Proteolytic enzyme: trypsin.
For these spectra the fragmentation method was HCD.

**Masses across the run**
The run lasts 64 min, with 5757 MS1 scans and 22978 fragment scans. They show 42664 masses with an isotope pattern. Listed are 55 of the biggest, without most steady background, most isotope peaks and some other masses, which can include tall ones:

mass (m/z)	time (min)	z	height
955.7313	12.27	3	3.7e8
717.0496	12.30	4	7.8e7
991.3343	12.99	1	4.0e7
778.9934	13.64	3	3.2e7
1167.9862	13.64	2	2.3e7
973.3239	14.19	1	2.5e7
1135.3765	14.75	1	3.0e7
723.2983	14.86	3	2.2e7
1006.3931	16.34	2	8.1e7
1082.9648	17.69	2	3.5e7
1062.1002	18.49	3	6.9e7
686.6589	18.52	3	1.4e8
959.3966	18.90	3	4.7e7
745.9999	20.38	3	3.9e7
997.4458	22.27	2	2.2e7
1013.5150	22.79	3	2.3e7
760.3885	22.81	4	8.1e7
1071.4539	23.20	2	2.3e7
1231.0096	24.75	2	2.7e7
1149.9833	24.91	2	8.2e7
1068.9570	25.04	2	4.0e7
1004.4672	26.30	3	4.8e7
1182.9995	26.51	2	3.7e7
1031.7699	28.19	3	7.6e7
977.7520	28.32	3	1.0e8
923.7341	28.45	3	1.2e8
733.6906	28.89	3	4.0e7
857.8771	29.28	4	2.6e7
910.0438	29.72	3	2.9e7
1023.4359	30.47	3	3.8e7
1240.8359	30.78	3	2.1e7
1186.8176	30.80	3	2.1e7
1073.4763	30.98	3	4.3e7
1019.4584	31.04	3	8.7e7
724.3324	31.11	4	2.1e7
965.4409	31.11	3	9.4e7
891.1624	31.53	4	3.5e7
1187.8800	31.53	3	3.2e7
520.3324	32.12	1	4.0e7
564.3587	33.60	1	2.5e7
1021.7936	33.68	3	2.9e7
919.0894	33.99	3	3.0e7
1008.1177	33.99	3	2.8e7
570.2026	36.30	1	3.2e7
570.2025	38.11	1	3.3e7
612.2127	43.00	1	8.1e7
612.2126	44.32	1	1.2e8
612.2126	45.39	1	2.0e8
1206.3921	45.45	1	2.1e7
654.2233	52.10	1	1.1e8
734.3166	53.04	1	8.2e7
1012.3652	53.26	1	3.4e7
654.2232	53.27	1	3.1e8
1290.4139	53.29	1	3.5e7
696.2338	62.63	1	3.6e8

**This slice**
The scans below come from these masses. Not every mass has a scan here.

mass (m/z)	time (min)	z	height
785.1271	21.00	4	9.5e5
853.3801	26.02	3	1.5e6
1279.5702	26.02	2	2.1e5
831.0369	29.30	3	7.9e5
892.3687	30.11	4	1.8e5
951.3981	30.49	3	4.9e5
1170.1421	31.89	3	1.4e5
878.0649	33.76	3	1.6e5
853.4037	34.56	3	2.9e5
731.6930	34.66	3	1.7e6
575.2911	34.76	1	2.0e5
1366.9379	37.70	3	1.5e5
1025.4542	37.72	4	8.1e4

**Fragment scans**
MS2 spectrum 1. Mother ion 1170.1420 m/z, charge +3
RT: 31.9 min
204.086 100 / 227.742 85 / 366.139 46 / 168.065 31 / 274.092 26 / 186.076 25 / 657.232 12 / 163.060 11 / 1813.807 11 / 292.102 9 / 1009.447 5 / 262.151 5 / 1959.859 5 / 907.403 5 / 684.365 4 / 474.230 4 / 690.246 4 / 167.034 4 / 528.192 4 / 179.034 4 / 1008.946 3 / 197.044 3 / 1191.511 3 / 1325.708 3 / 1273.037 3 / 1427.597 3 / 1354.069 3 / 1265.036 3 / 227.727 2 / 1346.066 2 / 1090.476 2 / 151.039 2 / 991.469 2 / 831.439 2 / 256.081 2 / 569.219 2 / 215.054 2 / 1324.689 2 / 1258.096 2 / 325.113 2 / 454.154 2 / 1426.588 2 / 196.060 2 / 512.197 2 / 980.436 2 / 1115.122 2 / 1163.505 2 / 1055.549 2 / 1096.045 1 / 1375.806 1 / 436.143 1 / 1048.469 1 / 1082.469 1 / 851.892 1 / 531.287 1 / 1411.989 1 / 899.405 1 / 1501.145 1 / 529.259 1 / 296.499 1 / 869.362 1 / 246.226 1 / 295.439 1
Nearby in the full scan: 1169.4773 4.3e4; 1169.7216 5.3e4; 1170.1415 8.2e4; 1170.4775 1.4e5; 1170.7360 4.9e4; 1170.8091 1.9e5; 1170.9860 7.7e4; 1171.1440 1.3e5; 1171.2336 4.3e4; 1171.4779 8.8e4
Best candidate: FEN(+1897.68)QTC(+57.02)FPLPDSR (prob. 90%)
Peak annotations: 168.065 -> ox HexNAc-2H2O, 186.076 -> ox HexNAc-H2O, 204.086 -> ox HexNAc, 262.151 -> y2, 274.092 -> ox NeuAc-H2O, 292.102 -> ox NeuAc, 366.139 -> ox HexHexNAc, 474.230 -> y4, 512.197 -> ox HexHexNAcFuc, 528.192 -> ox Hex2HexNAc, 657.232 -> ox HexHexNAcNeuAc, 684.365 -> y6, 831.439 -> y7, 907.403 -> Y1++, 980.436 -> Y1+Fuc++, 991.469 -> y8, 1008.946 -> Y2++, 1009.447 -> Y2++ iso1, 1813.807 -> Y1, 1959.859 -> Y1+Fuc

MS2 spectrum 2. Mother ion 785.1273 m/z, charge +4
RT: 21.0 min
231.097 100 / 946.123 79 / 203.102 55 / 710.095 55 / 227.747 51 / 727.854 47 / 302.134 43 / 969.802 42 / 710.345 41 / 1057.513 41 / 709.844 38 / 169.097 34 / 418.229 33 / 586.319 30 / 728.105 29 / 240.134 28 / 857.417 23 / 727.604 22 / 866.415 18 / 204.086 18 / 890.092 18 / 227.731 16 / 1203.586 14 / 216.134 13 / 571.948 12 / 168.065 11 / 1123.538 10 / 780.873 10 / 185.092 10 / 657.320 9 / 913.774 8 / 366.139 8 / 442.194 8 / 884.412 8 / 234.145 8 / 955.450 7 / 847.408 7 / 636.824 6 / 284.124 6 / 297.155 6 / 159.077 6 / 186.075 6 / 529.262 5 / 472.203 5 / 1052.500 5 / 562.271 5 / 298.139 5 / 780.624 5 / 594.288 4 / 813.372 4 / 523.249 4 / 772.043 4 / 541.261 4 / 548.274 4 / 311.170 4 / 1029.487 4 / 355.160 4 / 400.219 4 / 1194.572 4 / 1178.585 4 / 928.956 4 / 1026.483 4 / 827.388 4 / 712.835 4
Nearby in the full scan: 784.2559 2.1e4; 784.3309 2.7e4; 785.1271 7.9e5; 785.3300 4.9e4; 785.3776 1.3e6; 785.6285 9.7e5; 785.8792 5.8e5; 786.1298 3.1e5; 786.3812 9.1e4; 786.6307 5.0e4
Best candidate: TEAPAAGPEAK(+57.02)SDAAPAASDSKPSSAEPAPSSK (prob. 25%); TEAPAAGPE(+57.02)AKSDAAPAASDSKPSSAEPAPSSK (prob. 10%)
Positional isomers that this scan does not fully resolve.
Peak annotations for the first candidate: 159.077 -> int(AS), 169.097 -> int(AP), 185.092 -> int(PS), 203.102 -> a2, 216.134 -> y2-H2O, 231.097 -> b2, 234.145 -> y2, 240.134 -> int(APA), 284.124 -> b3-H2O, 297.155 -> int(PAAG), 298.139 -> int(EAP), 302.134 -> b3, 311.170 -> int(APAA), 355.160 -> int(AGPE), 400.219 -> y4-H2O, 418.229 -> y4, 442.194 -> int(PAASD), 472.203 -> int(PSSAE), 523.249 -> b6-H2O, 529.262 -> y11++, 541.261 -> b6, 571.948 -> y18+++, 586.319 -> y6, 636.824 -> y13++, 709.844 -> y30++++, 710.095 -> y30++++ iso1, 710.345 -> y30++++ iso2, 712.835 -> b15++, 727.604 -> y31++++, 727.854 -> y31++++ iso1, 728.105 -> y31++++ iso2, 772.043 -> y24+++, 780.624 -> p-H2O++++, 780.873 -> p-NH3++++, 847.408 -> y26+++, 857.417 -> y18++, 866.415 -> y27+++, 890.092 -> y28+++, 913.774 -> y29+++, 946.123 -> y30+++, 969.802 -> y31+++, 1029.487 -> y22++, 1057.513 -> y11

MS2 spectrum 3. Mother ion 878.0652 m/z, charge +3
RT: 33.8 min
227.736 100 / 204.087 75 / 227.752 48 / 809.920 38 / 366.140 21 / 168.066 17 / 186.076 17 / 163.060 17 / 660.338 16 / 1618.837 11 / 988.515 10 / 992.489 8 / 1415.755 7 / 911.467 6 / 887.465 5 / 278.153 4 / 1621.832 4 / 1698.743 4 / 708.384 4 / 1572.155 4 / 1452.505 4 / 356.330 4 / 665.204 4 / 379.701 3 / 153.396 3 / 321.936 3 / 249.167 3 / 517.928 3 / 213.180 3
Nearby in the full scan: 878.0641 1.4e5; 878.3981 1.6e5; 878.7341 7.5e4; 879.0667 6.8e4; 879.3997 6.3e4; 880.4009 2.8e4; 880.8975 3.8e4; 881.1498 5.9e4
Best candidate: LSN(+1216.42)ITNIGPLDMK (prob. 90%)
Peak annotations: 168.066 -> ox HexNAc-2H2O, 186.076 -> ox HexNAc-H2O, 204.087 -> ox HexNAc, 278.153 -> y2, 366.140 -> ox HexHexNAc, 660.338 -> y6, 708.384 -> Y0++, 809.920 -> Y1++, 887.465 -> y8, 911.467 -> Y2++, 988.515 -> y9, 992.489 -> Y3++, 1415.755 -> Y0, 1618.837 -> Y1

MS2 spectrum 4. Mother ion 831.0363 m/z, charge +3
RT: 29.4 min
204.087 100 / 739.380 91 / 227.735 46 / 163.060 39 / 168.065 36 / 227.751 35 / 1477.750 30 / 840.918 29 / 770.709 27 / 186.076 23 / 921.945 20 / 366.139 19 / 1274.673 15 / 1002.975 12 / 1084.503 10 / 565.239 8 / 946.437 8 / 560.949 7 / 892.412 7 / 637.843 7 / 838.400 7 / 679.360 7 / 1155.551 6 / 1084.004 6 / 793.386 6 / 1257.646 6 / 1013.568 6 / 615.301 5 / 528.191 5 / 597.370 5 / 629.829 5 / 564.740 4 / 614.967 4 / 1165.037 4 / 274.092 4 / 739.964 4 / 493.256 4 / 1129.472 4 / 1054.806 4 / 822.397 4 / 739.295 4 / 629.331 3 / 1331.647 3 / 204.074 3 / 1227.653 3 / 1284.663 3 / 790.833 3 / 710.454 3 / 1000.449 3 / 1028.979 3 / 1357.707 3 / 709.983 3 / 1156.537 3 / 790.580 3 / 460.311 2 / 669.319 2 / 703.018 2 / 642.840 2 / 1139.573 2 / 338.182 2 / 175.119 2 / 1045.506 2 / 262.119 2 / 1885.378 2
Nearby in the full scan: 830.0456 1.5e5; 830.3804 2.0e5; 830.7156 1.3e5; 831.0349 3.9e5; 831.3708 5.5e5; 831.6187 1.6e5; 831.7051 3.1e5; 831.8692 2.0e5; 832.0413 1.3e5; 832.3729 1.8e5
Best candidate: FN(+1216.42)STDIHSIIK (prob. 90%)
Peak annotations: 168.065 -> ox HexNAc-2H2O, 186.076 -> ox HexNAc-H2O, 204.087 -> ox HexNAc, 262.119 -> b2, 338.182 -> int(IHS), 366.139 -> ox HexHexNAc, 460.311 -> y4, 493.256 -> Y1+++, 528.191 -> ox Hex2HexNAc, 560.949 -> Y2+++, 597.370 -> y5, 614.967 -> Y3+++, 615.301 -> Y3+++ iso1, 637.843 -> Y0++, 710.454 -> y6, 739.380 -> Y1++, 840.918 -> Y2++, 921.945 -> Y3++, 1002.975 -> Y4++, 1013.568 -> y9, 1084.004 -> Y5++, 1084.503 -> Y5++ iso1, 1274.673 -> Y0, 1477.750 -> Y1

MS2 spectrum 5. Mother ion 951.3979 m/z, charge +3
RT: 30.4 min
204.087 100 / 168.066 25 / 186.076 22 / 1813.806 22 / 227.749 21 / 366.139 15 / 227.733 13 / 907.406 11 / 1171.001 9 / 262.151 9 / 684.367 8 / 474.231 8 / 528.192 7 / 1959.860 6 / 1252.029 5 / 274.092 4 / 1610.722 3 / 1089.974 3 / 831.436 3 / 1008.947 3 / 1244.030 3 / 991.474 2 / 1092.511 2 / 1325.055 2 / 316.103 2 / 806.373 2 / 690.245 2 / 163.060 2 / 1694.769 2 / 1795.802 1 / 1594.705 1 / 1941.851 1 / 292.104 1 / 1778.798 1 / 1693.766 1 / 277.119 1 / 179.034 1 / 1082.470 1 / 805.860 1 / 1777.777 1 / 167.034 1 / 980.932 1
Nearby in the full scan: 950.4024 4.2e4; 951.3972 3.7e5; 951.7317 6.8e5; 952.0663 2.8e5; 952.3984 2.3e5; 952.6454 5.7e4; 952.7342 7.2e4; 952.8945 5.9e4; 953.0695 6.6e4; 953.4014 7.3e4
Best candidate: FENQTC(+57.02)FPLPDSR with an N-glycan of about 1241 Da, composition not settled (prob. 90%)
Peak annotations: 168.066 -> ox HexNAc-2H2O, 186.076 -> ox HexNAc-H2O, 204.087 -> ox HexNAc, 262.151 -> y2, 277.119 -> b2, 366.139 -> ox HexHexNAc, 474.231 -> y4, 528.192 -> ox Hex2HexNAc, 684.367 -> y6, 805.860 -> Y0++, 831.436 -> y7, 907.406 -> Y1++, 991.474 -> y8, 1008.947 -> Y2++, 1089.974 -> Y3++, 1092.511 -> y9, 1171.001 -> Y4++, 1252.029 -> Y5++, 1610.722 -> Y0, 1813.806 -> Y1, 1959.860 -> Y1+Fuc

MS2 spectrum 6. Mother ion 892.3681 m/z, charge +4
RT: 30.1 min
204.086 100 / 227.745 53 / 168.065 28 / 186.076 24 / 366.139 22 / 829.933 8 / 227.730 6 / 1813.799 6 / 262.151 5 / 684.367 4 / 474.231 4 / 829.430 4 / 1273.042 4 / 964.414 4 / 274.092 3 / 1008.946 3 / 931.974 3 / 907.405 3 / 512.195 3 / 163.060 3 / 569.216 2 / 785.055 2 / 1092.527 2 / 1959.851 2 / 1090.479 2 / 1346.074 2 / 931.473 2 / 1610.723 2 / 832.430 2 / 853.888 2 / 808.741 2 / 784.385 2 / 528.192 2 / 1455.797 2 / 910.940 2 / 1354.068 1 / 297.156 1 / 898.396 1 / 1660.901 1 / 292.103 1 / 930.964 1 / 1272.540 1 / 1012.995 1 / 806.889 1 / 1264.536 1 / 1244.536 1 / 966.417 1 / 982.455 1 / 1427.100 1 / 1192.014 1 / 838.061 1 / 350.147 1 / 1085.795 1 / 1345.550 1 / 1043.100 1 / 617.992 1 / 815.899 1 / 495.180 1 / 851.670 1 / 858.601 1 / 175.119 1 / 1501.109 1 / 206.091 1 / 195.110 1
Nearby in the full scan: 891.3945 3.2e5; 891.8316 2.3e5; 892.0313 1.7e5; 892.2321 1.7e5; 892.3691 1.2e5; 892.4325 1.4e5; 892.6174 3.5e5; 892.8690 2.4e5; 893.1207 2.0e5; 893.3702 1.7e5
Best candidate: FENQTC(+57.02)FPLPDSR carrying about 1956 Da of N-glycan of unsettled composition (prob. 90%)
Peak annotations: 168.065 -> ox HexNAc-2H2O, 175.119 -> y1, 186.076 -> ox HexNAc-H2O, 204.086 -> ox HexNAc, 262.151 -> y2, 366.139 -> ox HexHexNAc, 474.231 -> y4, 512.195 -> ox HexHexNAcFuc, 528.192 -> ox Hex2HexNAc, 684.367 -> y6, 907.405 -> Y1++, 1008.946 -> Y2++, 1610.723 -> Y0, 1813.799 -> Y1, 1959.851 -> Y1+Fuc

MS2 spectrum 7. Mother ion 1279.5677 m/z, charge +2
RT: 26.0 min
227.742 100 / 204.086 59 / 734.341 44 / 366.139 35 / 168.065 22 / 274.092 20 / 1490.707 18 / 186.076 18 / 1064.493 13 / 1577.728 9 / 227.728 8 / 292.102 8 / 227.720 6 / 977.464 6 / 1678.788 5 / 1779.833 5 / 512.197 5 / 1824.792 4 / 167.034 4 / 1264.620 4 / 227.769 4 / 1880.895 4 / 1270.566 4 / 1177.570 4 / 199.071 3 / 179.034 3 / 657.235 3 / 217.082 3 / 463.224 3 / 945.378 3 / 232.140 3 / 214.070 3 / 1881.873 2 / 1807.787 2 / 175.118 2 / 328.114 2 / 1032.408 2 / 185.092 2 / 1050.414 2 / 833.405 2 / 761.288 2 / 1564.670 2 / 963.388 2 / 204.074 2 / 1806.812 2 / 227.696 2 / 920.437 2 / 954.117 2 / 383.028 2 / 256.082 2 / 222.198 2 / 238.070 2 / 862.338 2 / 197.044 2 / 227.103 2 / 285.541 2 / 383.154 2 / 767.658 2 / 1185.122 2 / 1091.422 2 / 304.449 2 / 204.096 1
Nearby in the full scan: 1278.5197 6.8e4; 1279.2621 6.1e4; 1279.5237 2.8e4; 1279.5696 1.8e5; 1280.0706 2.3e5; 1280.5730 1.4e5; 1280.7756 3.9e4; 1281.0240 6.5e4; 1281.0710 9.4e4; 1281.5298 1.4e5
Best candidate: SSSEESATTTSPESISGSVPSSGSSGR (prob. 99%)
Peak annotations: 175.118 -> y1, 232.140 -> y2, 463.224 -> y5, 734.341 -> y8, 761.288 -> b8-H2O, 833.405 -> y9, 862.338 -> b9-H2O, 920.437 -> y10, 963.388 -> b10-H2O, 977.464 -> y11, 1050.414 -> b11-H2O, 1064.493 -> y12, 1177.570 -> y13, 1264.620 -> y14, 1270.566 -> p-H2O++, 1490.707 -> y16, 1577.728 -> y17, 1678.788 -> y18, 1779.833 -> y19, 1824.792 -> b19, 1880.895 -> y20

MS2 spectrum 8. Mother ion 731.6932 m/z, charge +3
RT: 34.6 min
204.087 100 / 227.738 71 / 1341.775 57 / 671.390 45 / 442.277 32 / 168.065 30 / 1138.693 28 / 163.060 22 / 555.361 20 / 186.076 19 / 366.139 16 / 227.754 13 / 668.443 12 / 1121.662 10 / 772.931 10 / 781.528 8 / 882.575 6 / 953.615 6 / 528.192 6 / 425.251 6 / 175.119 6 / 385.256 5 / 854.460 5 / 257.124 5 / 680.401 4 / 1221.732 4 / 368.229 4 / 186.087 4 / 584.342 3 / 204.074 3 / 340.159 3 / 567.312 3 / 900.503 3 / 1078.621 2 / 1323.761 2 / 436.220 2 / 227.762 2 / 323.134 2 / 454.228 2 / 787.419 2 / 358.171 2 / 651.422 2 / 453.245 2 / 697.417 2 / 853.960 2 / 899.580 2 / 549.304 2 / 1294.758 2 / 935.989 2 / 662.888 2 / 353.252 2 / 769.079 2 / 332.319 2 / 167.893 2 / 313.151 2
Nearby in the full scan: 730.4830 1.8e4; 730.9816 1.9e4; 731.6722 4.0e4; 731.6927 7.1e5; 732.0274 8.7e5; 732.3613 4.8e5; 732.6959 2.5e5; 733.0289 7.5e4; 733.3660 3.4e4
Best candidate: AN(+1054.37)ATLLLGPLR (prob. 90%)
Peak annotations: 168.065 -> ox HexNAc-2H2O, 175.119 -> y1, 186.076 -> ox HexNAc-H2O, 186.087 -> b2, 204.087 -> ox HexNAc, 257.124 -> b3, 340.159 -> b4-H2O, 358.171 -> b4, 366.139 -> ox HexHexNAc, 368.229 -> y3-NH3, 385.256 -> y3, 425.251 -> y4-NH3, 442.277 -> y4, 453.245 -> b5-H2O, 454.228 -> b5-NH3, 528.192 -> ox Hex2HexNAc, 555.361 -> y5, 567.312 -> b6-NH3, 584.342 -> b6, 651.422 -> y6-NH3, 668.443 -> y6, 671.390 -> Y1++, 680.401 -> b7-NH3, 697.417 -> b7, 772.931 -> Y2++, 781.528 -> y7, 853.960 -> Y3++, 882.575 -> y8, 953.615 -> y9, 1138.693 -> Y0, 1341.775 -> Y1

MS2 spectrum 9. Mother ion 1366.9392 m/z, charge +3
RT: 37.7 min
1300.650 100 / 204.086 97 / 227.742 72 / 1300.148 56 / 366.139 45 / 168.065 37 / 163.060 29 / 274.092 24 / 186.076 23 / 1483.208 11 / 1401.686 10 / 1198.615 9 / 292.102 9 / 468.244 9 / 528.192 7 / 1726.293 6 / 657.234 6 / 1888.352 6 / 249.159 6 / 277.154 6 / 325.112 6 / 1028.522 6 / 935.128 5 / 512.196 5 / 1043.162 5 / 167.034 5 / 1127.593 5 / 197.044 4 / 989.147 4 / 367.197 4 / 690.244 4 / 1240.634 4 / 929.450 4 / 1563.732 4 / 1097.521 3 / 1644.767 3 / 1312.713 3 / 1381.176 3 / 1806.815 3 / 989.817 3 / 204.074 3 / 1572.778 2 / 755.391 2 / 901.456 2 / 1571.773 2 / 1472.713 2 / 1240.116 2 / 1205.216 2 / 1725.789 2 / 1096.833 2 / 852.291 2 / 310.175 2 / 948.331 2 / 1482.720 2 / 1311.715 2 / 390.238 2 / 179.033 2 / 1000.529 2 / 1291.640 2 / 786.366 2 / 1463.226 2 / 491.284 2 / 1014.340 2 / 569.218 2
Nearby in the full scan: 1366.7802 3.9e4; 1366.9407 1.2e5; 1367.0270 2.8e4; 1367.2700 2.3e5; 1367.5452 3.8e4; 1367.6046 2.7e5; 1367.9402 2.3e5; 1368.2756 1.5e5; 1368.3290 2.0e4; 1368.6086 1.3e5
Best candidate: YIITWDHVVALSNESTVTGYK with an N-glycan of about 1703 Da, composition not settled (prob. 90%)
Peak annotations: 168.065 -> ox HexNAc-2H2O, 186.076 -> ox HexNAc-H2O, 204.086 -> ox HexNAc, 249.159 -> a2, 277.154 -> b2, 310.175 -> y2, 366.139 -> ox HexHexNAc, 367.197 -> y3, 390.238 -> b3, 468.244 -> y4, 491.284 -> b4, 528.192 -> ox Hex2HexNAc, 755.391 -> y7, 901.456 -> a7, 929.450 -> b7, 1000.529 -> a8, 1028.522 -> b8, 1127.593 -> b9, 1198.615 -> b10, 1300.148 -> Y1++, 1300.650 -> Y1++ iso1, 1311.715 -> b11, 1312.713 -> b11 iso1, 1401.686 -> Y2++, 1482.720 -> Y3++, 1563.732 -> Y4++, 1644.767 -> Y5++

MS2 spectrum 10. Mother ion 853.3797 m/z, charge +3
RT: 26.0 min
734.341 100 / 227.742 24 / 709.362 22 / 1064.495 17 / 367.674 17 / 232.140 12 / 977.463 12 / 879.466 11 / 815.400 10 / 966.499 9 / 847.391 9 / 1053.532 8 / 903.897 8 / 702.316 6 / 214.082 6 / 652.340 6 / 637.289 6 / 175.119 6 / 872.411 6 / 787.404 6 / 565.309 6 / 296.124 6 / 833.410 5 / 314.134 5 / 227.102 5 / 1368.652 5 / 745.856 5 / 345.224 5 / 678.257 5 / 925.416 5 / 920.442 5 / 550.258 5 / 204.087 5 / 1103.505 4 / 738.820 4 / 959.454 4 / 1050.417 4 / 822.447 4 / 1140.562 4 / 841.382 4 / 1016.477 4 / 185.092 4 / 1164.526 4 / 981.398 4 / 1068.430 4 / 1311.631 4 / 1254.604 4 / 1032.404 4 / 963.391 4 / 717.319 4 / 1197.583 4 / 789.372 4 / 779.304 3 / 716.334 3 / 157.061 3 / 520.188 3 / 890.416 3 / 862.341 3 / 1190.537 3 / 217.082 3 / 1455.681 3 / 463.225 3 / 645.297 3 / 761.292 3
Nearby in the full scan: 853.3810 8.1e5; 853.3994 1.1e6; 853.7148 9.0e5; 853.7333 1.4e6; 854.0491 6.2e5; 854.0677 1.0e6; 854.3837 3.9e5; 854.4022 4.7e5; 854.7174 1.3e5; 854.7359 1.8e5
The same neutral mass as scan 7, at another charge and at about the same time. Recurring here: that scan's y1, y2, y5, y8, y9, y10, y11 and y12.
Best candidate: SSSEESATTTSPESISGSVPSSGSSGR (prob. 99%)
Peak annotations: 157.061 -> b2-H2O, 175.119 -> y1, 185.092 -> int(SP), 217.082 -> int(SE), 227.102 -> int(PE), 232.140 -> y2, 296.124 -> int(SPE-H2O), 314.134 -> int(SPE), 367.674 -> y8++, 463.225 -> y5, 520.188 -> b5, 550.258 -> y6, 637.289 -> y7, 678.257 -> b7, 716.334 -> y8-H2O, 717.319 -> y8-NH3, 734.341 -> y8, 745.856 -> y16++, 761.292 -> b8-H2O, 779.304 -> b8, 789.372 -> y17++, 815.400 -> y9-H2O, 833.410 -> y9, 862.341 -> b9-H2O, 890.416 -> y19++, 920.442 -> y10, 959.454 -> y11-H2O, 963.391 -> b10-H2O, 977.463 -> y11, 981.398 -> b10, 1050.417 -> b11-H2O, 1064.495 -> y12, 1068.430 -> b11

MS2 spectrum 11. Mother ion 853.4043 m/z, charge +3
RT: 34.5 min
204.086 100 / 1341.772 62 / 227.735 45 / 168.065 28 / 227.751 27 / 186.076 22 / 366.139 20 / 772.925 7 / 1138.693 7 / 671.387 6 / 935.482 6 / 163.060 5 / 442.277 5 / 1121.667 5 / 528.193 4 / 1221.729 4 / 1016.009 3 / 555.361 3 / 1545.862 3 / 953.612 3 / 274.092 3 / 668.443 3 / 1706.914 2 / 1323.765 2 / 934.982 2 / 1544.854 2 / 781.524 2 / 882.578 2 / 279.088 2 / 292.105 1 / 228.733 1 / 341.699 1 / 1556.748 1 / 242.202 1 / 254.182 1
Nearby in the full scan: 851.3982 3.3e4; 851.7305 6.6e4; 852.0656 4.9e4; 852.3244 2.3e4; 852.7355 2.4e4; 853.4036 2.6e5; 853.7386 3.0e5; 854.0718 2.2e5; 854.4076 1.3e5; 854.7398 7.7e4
Best candidate: ANATLLLGPLR carrying about 1420 Da of N-glycan of unsettled composition (prob. 90%)
Peak annotations: 168.065 -> ox HexNAc-2H2O, 186.076 -> ox HexNAc-H2O, 204.086 -> ox HexNAc, 366.139 -> ox HexHexNAc, 442.277 -> y4, 528.193 -> ox Hex2HexNAc, 555.361 -> y5, 668.443 -> y6, 671.387 -> Y1++, 772.925 -> Y2++, 781.524 -> y7, 882.578 -> y8, 934.982 -> Y4++, 953.612 -> y9, 1016.009 -> Y5++, 1138.693 -> Y0, 1341.772 -> Y1, 1544.854 -> Y2, 1545.862 -> Y2 iso1, 1706.914 -> Y3

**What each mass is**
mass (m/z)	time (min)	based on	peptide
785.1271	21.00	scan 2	TEAPAAGPEAK(+57.02)SDAAPAASDSKPSSAEPAPSSK (only a guess)
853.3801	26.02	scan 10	SSSEESATTTSPESISGSVPSSGSSGR
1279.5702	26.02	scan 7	SSSEESATTTSPESISGSVPSSGSSGR
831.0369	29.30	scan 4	FN(+1216.42)STDIHSIIK
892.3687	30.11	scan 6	FENQTC(+57.02)FPLPDSR, glycosylated (about 1956 Da of glycan, composition uncertain)
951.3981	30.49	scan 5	FENQTC(+57.02)FPLPDSR carrying about 1241 Da of N-glycan of unsettled composition
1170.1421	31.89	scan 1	FEN(+1897.68)QTC(+57.02)FPLPDSR
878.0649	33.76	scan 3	LSN(+1216.42)ITNIGPLDMK
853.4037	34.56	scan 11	ANATLLLGPLR plus an N-glycan near 1420 Da; its composition is open
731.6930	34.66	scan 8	AN(+1054.37)ATLLLGPLR
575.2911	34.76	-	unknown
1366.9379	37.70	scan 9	YIITWDHVVALSNESTVTGYK with an N-glycan of about 1703 Da, composition not settled
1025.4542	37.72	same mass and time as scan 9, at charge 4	YIITWDHVVALSNESTVTGYK plus an N-glycan near 1703 Da; its composition is open